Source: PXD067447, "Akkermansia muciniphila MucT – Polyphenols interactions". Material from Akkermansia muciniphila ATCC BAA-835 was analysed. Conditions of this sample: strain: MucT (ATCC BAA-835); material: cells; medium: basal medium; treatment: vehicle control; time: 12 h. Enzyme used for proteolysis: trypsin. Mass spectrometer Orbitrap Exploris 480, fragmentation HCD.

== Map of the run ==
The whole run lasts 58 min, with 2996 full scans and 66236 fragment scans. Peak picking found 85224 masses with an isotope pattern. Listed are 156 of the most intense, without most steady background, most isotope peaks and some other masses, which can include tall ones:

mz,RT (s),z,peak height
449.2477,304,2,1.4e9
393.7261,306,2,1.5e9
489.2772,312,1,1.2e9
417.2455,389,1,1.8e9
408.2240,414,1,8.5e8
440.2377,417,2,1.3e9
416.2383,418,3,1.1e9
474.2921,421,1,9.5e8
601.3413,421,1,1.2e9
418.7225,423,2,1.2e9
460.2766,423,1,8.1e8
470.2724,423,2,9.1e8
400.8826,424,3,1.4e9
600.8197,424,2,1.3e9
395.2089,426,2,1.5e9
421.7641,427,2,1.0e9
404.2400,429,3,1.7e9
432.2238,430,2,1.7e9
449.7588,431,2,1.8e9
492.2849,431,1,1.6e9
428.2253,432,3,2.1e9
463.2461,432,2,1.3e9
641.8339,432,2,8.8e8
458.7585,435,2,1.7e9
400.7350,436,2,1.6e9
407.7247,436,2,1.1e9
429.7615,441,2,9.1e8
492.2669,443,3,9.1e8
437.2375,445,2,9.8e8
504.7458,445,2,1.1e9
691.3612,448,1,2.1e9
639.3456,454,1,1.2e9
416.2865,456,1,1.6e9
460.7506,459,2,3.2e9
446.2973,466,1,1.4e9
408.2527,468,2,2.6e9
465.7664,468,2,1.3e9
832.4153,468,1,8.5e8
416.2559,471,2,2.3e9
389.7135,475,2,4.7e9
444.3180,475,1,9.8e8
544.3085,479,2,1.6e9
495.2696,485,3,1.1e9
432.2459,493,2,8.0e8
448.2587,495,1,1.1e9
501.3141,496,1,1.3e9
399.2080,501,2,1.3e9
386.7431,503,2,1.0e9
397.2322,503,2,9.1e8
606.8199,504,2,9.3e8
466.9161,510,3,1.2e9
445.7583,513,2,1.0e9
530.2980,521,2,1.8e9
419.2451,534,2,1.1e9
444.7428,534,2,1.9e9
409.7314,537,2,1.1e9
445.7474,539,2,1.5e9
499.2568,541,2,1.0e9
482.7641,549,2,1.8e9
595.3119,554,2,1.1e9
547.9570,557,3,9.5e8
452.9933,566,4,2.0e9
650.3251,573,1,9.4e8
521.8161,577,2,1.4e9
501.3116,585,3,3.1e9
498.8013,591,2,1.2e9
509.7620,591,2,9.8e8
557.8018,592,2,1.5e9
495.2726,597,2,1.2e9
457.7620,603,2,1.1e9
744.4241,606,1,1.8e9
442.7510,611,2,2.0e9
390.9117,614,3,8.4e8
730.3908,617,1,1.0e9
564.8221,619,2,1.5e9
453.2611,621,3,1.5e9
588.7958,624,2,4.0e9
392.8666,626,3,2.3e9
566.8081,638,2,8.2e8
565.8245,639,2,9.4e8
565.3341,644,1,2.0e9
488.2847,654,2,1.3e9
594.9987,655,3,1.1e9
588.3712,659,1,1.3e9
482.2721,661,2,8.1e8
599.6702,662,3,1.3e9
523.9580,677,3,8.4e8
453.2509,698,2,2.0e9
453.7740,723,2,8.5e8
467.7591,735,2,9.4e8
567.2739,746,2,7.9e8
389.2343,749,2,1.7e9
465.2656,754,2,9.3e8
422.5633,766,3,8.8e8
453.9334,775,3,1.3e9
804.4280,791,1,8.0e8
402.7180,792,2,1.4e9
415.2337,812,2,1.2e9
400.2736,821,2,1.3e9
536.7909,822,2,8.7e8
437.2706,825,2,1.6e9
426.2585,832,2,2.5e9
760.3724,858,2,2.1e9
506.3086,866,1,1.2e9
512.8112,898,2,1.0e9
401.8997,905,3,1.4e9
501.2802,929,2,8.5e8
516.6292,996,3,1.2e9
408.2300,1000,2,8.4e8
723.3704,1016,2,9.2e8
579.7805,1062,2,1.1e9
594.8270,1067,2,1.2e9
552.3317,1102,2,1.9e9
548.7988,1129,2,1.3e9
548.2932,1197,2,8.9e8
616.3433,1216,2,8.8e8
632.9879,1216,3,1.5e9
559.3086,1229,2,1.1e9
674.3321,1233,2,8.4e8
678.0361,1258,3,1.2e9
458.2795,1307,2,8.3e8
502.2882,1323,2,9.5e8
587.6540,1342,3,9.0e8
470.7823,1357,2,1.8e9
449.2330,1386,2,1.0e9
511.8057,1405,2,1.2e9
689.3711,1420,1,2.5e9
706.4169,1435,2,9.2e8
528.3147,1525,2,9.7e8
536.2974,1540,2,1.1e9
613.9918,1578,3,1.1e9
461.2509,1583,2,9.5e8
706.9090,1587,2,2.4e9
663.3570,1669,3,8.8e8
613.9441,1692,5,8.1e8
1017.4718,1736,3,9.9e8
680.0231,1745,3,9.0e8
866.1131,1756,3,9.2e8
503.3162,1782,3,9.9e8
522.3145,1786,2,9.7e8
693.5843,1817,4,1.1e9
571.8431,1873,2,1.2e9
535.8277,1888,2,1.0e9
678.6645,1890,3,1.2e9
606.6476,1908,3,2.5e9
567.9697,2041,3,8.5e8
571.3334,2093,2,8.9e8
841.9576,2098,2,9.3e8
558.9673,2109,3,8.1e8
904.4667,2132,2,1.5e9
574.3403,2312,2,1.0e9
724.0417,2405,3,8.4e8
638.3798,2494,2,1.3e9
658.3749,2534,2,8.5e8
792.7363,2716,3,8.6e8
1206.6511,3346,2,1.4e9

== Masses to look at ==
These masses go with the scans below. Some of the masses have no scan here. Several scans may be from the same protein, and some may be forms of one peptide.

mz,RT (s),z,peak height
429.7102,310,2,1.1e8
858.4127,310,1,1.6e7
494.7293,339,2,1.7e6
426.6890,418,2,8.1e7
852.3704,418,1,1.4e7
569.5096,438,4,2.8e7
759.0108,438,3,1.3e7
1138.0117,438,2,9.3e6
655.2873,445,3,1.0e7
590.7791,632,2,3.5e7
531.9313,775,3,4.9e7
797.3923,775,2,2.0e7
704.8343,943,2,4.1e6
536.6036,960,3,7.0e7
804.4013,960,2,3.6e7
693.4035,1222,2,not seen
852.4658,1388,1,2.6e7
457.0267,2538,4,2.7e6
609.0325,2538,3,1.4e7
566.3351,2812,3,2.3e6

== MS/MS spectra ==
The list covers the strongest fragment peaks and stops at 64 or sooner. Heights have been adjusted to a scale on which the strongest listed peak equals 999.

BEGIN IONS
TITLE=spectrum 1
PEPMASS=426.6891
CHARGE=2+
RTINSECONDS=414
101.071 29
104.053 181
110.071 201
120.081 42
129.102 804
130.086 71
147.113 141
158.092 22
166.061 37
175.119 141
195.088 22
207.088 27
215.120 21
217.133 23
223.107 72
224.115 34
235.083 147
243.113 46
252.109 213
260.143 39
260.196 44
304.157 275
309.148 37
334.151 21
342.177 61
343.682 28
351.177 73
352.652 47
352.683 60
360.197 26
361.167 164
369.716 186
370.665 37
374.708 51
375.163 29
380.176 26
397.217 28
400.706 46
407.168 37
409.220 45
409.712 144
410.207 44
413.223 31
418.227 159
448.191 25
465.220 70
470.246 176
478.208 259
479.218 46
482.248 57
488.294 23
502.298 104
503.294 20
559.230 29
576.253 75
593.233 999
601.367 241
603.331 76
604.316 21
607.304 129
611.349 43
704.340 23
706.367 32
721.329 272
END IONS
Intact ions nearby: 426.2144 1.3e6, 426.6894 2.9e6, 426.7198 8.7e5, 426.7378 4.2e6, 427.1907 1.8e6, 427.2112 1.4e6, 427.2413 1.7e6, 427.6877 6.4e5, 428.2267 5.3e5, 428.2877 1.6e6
Proposed peptide: MKDACER, probability 99%
Marked peaks:
mz,ion
175.119,y1
304.157,y2
407.168,y3
478.208,y4
593.233,y5
721.329,y6
361.167,y6^2
260.143,b2
375.163,b3
158.092,y1-NH3
352.652,y6-NH3^2
243.113,b2-NH3
104.053,M immonium
Likely co-fragmented peptide: NHVNQIK (2+), giving y1 147.113, b2 252.109, y2 260.196, b3 351.177, b4 465.220, y4 502.298, y5 601.367

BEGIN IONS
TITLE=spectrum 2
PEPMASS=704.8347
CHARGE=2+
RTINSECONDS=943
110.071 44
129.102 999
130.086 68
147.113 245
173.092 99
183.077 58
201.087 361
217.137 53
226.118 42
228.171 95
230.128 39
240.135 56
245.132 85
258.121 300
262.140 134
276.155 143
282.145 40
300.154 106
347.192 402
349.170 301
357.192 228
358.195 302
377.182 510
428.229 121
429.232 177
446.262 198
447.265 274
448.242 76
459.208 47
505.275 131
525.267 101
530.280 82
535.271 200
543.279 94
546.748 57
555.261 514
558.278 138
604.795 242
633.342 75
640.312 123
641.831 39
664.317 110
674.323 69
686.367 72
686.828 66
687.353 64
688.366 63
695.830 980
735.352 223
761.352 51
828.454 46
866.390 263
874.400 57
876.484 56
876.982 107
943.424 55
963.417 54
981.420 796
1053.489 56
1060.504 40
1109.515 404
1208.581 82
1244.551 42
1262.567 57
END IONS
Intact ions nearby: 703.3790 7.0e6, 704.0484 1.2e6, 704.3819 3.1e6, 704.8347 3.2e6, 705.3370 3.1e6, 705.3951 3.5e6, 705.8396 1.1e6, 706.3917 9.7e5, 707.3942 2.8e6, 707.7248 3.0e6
Proposed peptide: EAVKDMAESVSDK, probability 99%
Marked peaks:
mz,ion
147.113,y1
262.140,y2
349.170,y3
448.242,y4
535.271,y5
664.317,y6
735.352,y7
866.390,y8
981.420,y9
1109.515,y10
555.261,y10^2
1208.581,y11
604.795,y11^2
640.312,y12^2
201.087,b2
300.154,b3
543.279,b5
674.323,b6
874.400,b8
1060.504,b10
1262.567,b12
129.102,y1-H2O
130.086,y1-NH3
963.417,y9-H2O
546.748,y10-NH3^2
183.077,b2-H2O
282.145,b3-H2O
525.267,b5-H2O
943.424,b9-H2O
1244.551,b12-H2O
173.092,a2
695.830,parent-H2O^2
228.171,int VK

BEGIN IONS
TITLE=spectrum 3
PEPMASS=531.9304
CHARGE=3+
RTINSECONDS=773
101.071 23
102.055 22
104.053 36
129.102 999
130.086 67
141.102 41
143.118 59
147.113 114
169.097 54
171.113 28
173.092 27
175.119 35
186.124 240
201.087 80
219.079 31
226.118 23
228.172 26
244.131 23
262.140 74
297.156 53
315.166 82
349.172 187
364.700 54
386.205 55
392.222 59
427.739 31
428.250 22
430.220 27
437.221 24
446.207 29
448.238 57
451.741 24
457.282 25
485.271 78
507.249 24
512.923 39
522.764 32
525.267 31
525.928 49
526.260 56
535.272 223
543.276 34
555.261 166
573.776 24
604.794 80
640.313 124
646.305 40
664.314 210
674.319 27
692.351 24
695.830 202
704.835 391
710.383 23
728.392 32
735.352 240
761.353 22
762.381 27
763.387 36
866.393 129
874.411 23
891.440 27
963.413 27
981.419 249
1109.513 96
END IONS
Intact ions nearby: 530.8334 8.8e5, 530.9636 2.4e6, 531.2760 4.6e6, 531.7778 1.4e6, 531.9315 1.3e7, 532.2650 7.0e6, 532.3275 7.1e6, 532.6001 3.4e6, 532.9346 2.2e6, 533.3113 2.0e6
Compared with scan 2, this peptide measures about 185.11 Da heavier. The peaks in common include that scan's y6, y7, y8, y9, y10, y10^2, y11^2 and y12^2. Moved by the same mass: that scan's b2 to 386.205 (b4 here), b3 to 485.271 (b5 here), b5 to 728.392 (b7 here).
Proposed peptide: GKEAVKDMAESVSDK, probability 99%
Marked peaks:
mz,ion
147.113,y1
262.140,y2
349.172,y3
448.238,y4
535.272,y5
664.314,y6
735.352,y7
866.393,y8
981.419,y9
1109.513,y10
555.261,y10^2
604.794,y11^2
640.313,y12^2
704.835,y13^2
512.923,y14^3
186.124,b2
315.166,b3
386.205,b4
485.271,b5
728.392,b7
364.700,b7^2
430.220,b8^2
573.776,b11^2
129.102,y1-H2O
130.086,y1-NH3
244.131,y2-H2O
646.305,y6-H2O
963.413,y9-H2O
695.830,y13-H2O^2
169.097,b2-NH3
297.156,b3-H2O
710.383,b7-H2O
525.928,parent-H2O^3
526.260,parent-NH3^3
143.118,int AV-CO
171.113,int AV
173.092,int EA-CO
201.087,int EA
228.172,int VK
428.250,int KEAV
446.207,int KDMA
102.055,E immonium
104.053,M immonium

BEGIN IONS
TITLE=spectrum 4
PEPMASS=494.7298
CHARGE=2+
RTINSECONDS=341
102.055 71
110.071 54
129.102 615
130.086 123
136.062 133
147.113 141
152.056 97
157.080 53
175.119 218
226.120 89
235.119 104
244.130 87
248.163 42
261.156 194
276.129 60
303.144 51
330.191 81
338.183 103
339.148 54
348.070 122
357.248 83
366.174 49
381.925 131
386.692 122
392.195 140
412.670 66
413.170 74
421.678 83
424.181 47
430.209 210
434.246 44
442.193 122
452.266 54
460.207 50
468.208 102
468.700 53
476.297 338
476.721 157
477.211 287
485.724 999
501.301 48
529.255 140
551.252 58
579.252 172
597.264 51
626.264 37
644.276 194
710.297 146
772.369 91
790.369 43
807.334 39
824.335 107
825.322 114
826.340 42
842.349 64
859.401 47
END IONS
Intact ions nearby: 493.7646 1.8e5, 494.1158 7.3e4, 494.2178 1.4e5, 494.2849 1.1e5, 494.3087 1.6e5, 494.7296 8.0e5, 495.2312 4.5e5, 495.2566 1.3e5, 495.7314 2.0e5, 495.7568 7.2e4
Proposed peptide: ESKDHMNK, probability 99%
Marked peaks:
mz,ion
147.113,y1
261.156,y2
392.195,y3
529.255,y4
644.276,y5
772.369,y6
386.692,y6^2
859.401,y7
430.209,y7^2
460.207,b4
597.264,b5
842.349,b7
421.678,b7^2
129.102,y1-H2O
130.086,y1-NH3
244.130,y2-NH3
626.264,y5-H2O
442.193,b4-H2O
579.252,b5-H2O
710.297,b6-H2O
824.335,b7-H2O
825.322,b7-NH3
412.670,b7-H2O^2
413.170,b7-NH3^2
102.055,a1
485.724,parent-H2O^2
110.071,H immonium

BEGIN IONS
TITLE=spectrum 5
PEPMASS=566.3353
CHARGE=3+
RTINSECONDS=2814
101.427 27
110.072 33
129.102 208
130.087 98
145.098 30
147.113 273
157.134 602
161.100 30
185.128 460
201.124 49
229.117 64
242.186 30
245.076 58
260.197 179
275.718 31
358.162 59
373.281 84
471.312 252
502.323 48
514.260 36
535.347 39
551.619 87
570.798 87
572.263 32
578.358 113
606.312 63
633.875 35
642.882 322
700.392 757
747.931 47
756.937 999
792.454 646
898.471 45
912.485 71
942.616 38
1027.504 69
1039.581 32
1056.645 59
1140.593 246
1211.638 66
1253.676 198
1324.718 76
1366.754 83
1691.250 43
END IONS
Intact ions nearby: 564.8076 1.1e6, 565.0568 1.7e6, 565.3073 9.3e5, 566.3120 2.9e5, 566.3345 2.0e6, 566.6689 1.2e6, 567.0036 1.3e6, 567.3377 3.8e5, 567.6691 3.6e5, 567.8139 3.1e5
Proposed peptide: LAIDEVDARIVELLK, probability 99%
Marked peaks:
mz,ion
147.113,y1
260.197,y2
373.281,y3
502.323,y4
471.312,y8^2
1056.645,y9
578.358,y10^2
642.882,y11^2
700.392,y12^2
756.937,y13^2
792.454,y14^2
185.128,b2
1324.718,b12
129.102,y1-H2O
130.087,y1-NH3
242.186,y2-H2O
633.875,y11-H2O^2
747.931,y13-H2O^2
157.134,a2
201.124,int ID-CO
229.117,int ID
245.076,int DE
358.162,int IDE

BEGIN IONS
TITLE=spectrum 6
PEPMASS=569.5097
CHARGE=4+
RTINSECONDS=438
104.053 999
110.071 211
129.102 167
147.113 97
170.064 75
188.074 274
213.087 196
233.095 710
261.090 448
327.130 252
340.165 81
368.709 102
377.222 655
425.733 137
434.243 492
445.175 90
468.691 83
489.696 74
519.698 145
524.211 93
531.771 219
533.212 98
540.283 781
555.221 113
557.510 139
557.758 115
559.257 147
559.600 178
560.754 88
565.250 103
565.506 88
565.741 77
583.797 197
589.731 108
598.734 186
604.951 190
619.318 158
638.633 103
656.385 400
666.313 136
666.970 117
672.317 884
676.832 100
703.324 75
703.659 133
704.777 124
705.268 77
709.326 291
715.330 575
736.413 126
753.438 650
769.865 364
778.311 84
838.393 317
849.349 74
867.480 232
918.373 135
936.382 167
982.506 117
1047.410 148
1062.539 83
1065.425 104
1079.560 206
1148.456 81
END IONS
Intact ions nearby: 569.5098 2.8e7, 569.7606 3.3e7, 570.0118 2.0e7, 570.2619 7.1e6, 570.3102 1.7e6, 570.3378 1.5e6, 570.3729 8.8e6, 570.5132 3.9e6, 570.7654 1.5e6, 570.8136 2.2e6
Proposed peptide: METTHHGEDASPDNPPRQQK, probability 99%
Marked peaks:
mz,ion
147.113,y1
656.385,y5
753.438,y6
377.222,y6^2
867.480,y7
434.243,y7^2
982.506,y8
1079.560,y9
540.283,y9^2
583.797,y10^2
619.318,y11^2
676.832,y12^2
769.865,y14^2
838.393,y15^2
604.951,y16^3
638.633,y17^3
672.317,y18^3
715.330,y19^3
261.090,b2
519.698,b9^2
555.221,b10^2
598.734,b11^2
704.777,b13^2
129.102,y1-H2O
736.413,y6-NH3
368.709,y6-NH3^2
425.733,y7-NH3^2
1062.539,y9-NH3
531.771,y9-NH3^2
445.175,b4-H2O
589.731,b11-H2O^2
233.095,a2
565.250,parent-NH3^4
213.087,int PD
327.130,int PDN
104.053,M immonium
110.071,H immonium
565.506,parent-NH3^4 13C

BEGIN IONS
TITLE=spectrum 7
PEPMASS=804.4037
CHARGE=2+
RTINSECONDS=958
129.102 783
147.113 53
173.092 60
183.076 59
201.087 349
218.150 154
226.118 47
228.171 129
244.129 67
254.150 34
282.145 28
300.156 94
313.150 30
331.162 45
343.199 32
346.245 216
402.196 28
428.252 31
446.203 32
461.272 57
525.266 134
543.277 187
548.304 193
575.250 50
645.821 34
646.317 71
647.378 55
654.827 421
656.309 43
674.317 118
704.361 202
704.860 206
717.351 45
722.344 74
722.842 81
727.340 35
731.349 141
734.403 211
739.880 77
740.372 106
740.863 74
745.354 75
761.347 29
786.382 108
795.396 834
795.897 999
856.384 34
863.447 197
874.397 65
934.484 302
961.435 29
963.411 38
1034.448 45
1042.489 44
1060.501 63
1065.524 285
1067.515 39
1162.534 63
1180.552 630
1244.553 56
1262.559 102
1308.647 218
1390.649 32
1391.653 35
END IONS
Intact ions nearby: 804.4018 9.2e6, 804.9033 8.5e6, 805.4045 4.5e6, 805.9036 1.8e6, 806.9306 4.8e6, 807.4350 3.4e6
Relative to scan 2, the neutral mass is about 199.14 Da heavier. Shared peaks include scan 2's b2, b3, b5, b6, b8, b10, b12 and y1. Shifted by that mass: that scan's y2 to 461.272 (y4 here), y3 to 548.304 (y5 here), y4 to 647.378 (y6 here), y5 to 734.403 (y7 here), y6 to 863.447 (y8 here).
Proposed peptide: EAVKDMAESVSDKAK, probability 99%
Marked peaks:
mz,ion
147.113,y1
218.150,y2
346.245,y3
461.272,y4
548.304,y5
647.378,y6
734.403,y7
863.447,y8
934.484,y9
1065.524,y10
1180.552,y11
1308.647,y12
654.827,y12^2
704.361,y13^2
739.880,y14^2
201.087,b2
300.156,b3
428.252,b4
543.277,b5
674.317,b6
745.354,b7
874.397,b8
961.435,b9
1060.501,b10
1262.559,b12
1390.649,b13
731.349,b14^2
129.102,y1-H2O
1162.534,y11-H2O
645.821,y12-H2O^2
646.317,y12-NH3^2
183.076,b2-H2O
282.145,b3-H2O
525.266,b5-H2O
656.309,b6-H2O
727.340,b7-H2O
856.384,b8-H2O
1042.489,b10-H2O
1244.553,b12-H2O
722.344,b14-H2O^2
722.842,b14-NH3^2
173.092,a2
795.396,parent-H2O^2
228.171,int VK
244.129,int KD
313.150,int SDK-H2O
331.162,int SDK
343.199,int VKD
402.196,int SDKA
704.860,y13^2 13C
795.897,parent-H2O^2 13C
1391.653,b13 13C

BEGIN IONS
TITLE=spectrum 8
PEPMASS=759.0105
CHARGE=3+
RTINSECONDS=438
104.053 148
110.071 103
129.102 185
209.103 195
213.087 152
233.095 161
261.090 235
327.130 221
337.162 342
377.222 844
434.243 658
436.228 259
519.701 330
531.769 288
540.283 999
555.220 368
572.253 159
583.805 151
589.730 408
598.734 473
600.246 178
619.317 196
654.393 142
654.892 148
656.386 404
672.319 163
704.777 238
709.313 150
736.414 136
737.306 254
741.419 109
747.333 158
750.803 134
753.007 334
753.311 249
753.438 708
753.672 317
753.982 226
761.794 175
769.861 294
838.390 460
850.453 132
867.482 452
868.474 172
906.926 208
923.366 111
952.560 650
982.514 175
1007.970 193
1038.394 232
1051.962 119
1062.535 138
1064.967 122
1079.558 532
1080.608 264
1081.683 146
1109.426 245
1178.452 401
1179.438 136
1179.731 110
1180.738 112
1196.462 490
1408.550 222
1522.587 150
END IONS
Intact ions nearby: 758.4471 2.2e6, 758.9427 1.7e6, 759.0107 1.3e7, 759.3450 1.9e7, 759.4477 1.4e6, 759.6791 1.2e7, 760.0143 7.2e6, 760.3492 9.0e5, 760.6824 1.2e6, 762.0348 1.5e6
Same neutral mass as scan 6, in a different charge state and at about the same time. The peaks in common include scan 6's y8, y9, y9^2, y10^2, y11^2, y14^2, y15^2 and y18^3.
Proposed peptide: METTHHGEDASPDNPPRQQK, probability 99%
Marked peaks:
mz,ion
656.386,y5
753.438,y6
377.222,y6^2
867.482,y7
434.243,y7^2
982.514,y8
1079.558,y9
540.283,y9^2
583.805,y10^2
619.317,y11^2
769.861,y14^2
838.390,y15^2
906.926,y16^2
1007.970,y18^2
672.319,y18^3
261.090,b2
600.246,b5
737.306,b6
923.366,b8
1038.394,b9
519.701,b9^2
1109.426,b10
555.220,b10^2
1196.462,b11
598.734,b11^2
1408.550,b13
704.777,b13^2
1522.587,b14
761.794,b14^2
1064.967,b19^2
129.102,y1-H2O
736.414,y6-NH3
850.453,y7-NH3
1062.535,y9-NH3
531.769,y9-NH3^2
1178.452,b11-H2O
589.730,b11-H2O^2
233.095,a2
572.253,a5
709.313,a6
753.007,parent-H2O^3
213.087,int PD
327.130,int PDN
104.053,M immonium
110.071,H immonium

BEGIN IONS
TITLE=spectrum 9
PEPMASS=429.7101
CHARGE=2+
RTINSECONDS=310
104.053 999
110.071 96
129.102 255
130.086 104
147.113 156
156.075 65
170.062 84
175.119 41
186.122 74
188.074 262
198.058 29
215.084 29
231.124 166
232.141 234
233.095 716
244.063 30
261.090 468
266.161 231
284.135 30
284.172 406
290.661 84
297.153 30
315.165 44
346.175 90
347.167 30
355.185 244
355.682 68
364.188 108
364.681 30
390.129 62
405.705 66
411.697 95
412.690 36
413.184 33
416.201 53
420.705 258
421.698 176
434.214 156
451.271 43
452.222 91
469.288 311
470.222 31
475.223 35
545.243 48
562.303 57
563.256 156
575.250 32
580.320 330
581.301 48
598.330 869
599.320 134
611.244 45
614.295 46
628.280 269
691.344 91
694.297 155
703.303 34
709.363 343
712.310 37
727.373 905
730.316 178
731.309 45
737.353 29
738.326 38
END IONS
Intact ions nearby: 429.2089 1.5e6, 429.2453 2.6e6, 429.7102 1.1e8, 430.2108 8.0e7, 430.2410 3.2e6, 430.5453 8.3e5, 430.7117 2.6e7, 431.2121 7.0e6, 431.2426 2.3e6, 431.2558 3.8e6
Proposed peptide: MEEGKHK, probability 99%
Marked peaks:
mz,ion
147.113,y1
284.172,y2
469.288,y4
598.330,y5
727.373,y6
364.188,y6^2
261.090,b2
390.129,b3
575.250,b5
712.310,b6
129.102,y1-H2O
130.086,y1-NH3
266.161,y2-H2O
580.320,y5-H2O
581.301,y5-NH3
290.661,y5-H2O^2
709.363,y6-H2O
355.185,y6-H2O^2
694.297,b6-H2O
233.095,a2
420.705,parent-H2O^2
186.122,int GK
315.165,int EGK
452.222,int EGKH
104.053,M immonium
110.071,H immonium

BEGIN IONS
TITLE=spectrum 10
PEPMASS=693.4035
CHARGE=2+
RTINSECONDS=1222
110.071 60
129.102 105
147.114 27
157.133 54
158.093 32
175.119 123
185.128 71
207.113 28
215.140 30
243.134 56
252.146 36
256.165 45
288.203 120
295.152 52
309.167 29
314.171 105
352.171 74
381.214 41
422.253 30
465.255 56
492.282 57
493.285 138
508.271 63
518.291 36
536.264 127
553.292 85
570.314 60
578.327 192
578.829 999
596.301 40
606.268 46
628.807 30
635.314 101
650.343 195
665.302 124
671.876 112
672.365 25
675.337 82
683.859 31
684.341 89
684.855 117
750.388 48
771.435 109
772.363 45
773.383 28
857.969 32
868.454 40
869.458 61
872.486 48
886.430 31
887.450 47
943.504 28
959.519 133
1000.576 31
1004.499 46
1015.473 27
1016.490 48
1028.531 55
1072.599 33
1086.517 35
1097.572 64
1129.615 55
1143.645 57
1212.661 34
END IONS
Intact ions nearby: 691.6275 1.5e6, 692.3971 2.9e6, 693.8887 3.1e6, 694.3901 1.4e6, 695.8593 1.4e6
Proposed peptide: no confident match

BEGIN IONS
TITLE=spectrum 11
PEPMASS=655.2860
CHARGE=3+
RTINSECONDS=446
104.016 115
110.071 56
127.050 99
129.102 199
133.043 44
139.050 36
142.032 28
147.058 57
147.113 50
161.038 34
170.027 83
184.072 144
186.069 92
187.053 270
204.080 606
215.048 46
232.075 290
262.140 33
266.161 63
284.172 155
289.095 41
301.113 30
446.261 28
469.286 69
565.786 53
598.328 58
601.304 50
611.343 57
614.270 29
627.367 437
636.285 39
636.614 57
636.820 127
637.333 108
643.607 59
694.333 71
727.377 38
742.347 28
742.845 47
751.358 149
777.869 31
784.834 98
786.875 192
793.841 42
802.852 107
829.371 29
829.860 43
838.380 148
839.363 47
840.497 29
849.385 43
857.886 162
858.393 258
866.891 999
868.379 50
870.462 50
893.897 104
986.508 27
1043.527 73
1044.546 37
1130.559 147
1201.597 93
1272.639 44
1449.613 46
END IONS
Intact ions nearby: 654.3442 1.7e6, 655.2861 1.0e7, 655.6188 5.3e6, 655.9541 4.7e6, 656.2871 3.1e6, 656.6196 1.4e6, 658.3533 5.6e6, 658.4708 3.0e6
Compared with scan 9, this peptide measures about 1105.43 Da heavier. Shared peaks include scan 9's y1, y2, y4, y5 and y6.
Proposed peptide: GC(+71.04)GCANDAASGKMEEGKHK, probability 75%
Marked peaks:
mz,ion
147.113,y1
284.172,y2
469.286,y4
598.328,y5
727.377,y6
986.508,y8
1043.527,y9
1130.559,y10
565.786,y10^2
1201.597,y11
601.304,y11^2
1272.639,y12
636.820,y12^2
694.333,y13^2
751.358,y14^2
786.875,y15^2
838.380,y16^2
866.891,y17^2
232.075,b2
289.095,b3
129.102,y1-H2O
266.161,y2-H2O
742.347,y14-H2O^2
742.845,y14-NH3^2
777.869,y15-H2O^2
829.371,y16-H2O^2
829.860,y16-NH3^2
857.886,y17-H2O^2
204.080,a2
133.043,int GC-CO
161.038,int GC
301.113,int AND
110.071,H immonium
858.393,y17-H2O^2 13C

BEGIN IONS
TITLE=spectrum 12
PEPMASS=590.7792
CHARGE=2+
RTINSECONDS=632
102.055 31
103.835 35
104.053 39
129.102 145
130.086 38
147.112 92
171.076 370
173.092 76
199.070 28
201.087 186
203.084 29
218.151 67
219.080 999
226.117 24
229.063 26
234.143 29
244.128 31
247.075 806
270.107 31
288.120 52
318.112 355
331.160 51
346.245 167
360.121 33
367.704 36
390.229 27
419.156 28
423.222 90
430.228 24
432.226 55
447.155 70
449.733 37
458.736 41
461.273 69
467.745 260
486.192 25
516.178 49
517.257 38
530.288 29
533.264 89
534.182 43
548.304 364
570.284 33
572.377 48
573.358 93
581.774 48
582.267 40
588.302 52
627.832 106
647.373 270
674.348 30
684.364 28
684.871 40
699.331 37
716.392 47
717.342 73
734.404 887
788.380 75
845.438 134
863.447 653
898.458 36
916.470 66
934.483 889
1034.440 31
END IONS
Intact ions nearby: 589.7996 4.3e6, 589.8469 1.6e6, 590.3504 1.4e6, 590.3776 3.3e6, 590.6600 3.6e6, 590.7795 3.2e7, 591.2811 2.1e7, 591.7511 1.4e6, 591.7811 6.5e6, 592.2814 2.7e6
Against scan 7, the neutral mass is about 427.25 Da lighter. The peaks in common include scan 7's y2, y3, y4, y5, y6, y7, y8 and y9. Shifted by that mass: that scan's b6 to 247.075 (b2 here), b7 to 318.112 (b3 here), b8 to 447.155 (b4 here), b9 to 534.182 (b5 here).
Proposed peptide: DMAESVSDKAK, probability 99%
Marked peaks:
mz,ion
147.112,y1
218.151,y2
346.245,y3
461.273,y4
548.304,y5
647.373,y6
734.404,y7
367.704,y7^2
863.447,y8
432.226,y8^2
934.483,y9
467.745,y9^2
533.264,y10^2
247.075,b2
318.112,b3
447.155,b4
534.182,b5
1034.440,b10
129.102,y1-H2O
130.086,y1-NH3
530.288,y5-H2O
716.392,y7-H2O
845.438,y8-H2O
423.222,y8-H2O^2
916.470,y9-H2O
458.736,y9-H2O^2
229.063,b2-H2O
516.178,b5-H2O
219.080,a2
419.156,a4
581.774,parent-H2O^2
582.267,parent-NH3^2
173.092,int AE-CO
201.087,int AE
203.084,int MA
244.128,int DK
270.107,int AES-H2O
288.120,int AES
331.160,int SDK
430.228,int VSDK
102.055,E immonium
104.053,M immonium

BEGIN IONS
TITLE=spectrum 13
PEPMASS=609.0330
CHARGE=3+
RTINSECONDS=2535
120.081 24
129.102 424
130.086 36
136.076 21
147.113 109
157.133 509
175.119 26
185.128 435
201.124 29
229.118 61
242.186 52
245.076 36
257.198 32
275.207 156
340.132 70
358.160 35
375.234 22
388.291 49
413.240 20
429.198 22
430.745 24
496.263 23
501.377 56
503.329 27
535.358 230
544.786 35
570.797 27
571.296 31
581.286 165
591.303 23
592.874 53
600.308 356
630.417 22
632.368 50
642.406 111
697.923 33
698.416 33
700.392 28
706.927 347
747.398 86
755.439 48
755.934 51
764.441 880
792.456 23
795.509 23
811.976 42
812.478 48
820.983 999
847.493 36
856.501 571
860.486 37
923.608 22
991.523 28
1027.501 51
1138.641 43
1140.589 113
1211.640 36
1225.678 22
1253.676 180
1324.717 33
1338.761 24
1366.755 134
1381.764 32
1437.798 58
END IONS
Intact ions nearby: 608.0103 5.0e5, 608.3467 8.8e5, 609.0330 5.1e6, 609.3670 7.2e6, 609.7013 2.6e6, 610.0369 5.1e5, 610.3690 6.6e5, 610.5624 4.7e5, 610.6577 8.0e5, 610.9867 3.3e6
Compared with scan 5, the neutral mass is about 128.09 Da heavier. Shared peaks include that scan's b2, b12 and y1. Moved by the same mass, divided by the ion's charge: scan 5's y2 to 388.291 (y3 here), y3 to 501.377 (y4 here), y4 to 630.417 (y5 here), y8^2 to 535.358 (y9^2 here), y10^2 to 642.406 (y11^2 here).
Proposed peptide: LAIDEVDARIVELLKK, probability 99%
Marked peaks:
mz,ion
147.113,y1
275.207,y2
388.291,y3
501.377,y4
630.417,y5
535.358,y9^2
592.874,y10^2
642.406,y11^2
706.927,y12^2
764.441,y13^2
820.983,y14^2
856.501,y15^2
185.128,b2
413.240,b4
1324.717,b12
1437.798,b13
129.102,y1-H2O
130.086,y1-NH3
257.198,y2-H2O
697.923,y12-H2O^2
698.416,y12-NH3^2
755.439,y13-H2O^2
755.934,y13-NH3^2
811.976,y14-H2O^2
812.478,y14-NH3^2
847.493,y15-H2O^2
157.133,a2
201.124,int ID-CO
229.118,int ID
242.186,int LK
245.076,int DE
358.160,int IDE
429.198,int AIDE

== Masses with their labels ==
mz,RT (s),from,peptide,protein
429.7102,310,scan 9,MEEGKHK,Uncharacterized protein (B2UQI1)
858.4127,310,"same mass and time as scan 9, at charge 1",MEEGKHK,Uncharacterized protein (B2UQI1)
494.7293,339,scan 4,ESKDHMNK,Uncharacterized protein (B2UQI1)
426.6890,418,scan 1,MKDACER,Uncharacterized protein (B2UQI1)
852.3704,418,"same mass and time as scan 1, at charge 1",MKDACER,Uncharacterized protein (B2UQI1)
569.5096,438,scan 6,METTHHGEDASPDNPPRQQK,Bifunctional chorismate mutase/prephenate dehydratase (B2UL67)
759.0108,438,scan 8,METTHHGEDASPDNPPRQQK,Bifunctional chorismate mutase/prephenate dehydratase (B2UL67)
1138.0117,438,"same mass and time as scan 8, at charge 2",METTHHGEDASPDNPPRQQK,Bifunctional chorismate mutase/prephenate dehydratase (B2UL67)
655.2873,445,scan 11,GC(+71.04)GCANDAASGKMEEGKHK (uncertain),"Uncharacterized protein (B2UQI1), if the peptide is right"
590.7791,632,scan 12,DMAESVSDKAK,Uncharacterized protein (B2UQI1)
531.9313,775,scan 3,GKEAVKDMAESVSDK,Uncharacterized protein (B2UQI1)
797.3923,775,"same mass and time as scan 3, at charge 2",GKEAVKDMAESVSDK,Uncharacterized protein (B2UQI1)
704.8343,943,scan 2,EAVKDMAESVSDK,Uncharacterized protein (B2UQI1)
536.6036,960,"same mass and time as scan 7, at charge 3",EAVKDMAESVSDKAK,Uncharacterized protein (B2UQI1)
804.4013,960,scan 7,EAVKDMAESVSDKAK,Uncharacterized protein (B2UQI1)
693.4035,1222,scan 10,no label,-
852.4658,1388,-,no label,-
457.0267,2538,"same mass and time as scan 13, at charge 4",LAIDEVDARIVELLKK,Bifunctional chorismate mutase/prephenate dehydratase (B2UL67)
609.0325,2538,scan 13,LAIDEVDARIVELLKK,Bifunctional chorismate mutase/prephenate dehydratase (B2UL67)
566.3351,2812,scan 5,LAIDEVDARIVELLK,Bifunctional chorismate mutase/prephenate dehydratase (B2UL67)

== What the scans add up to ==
- Scans 1, 2, 3, 4, 7, 9 and 12: 7 peptides of Uncharacterized protein (Amuc_0883, B2UQI1). These scans cover residues 3-10 and 23-53 of its 62 residues. Scan 11 may belong here too.
- Scans 5, 6, 8 and 13: 3 peptides of Bifunctional chorismate mutase/prephenate dehydratase (Amuc_0009, B2UL67). These scans cover residues 1-20 and 36-51 of its 385 residues.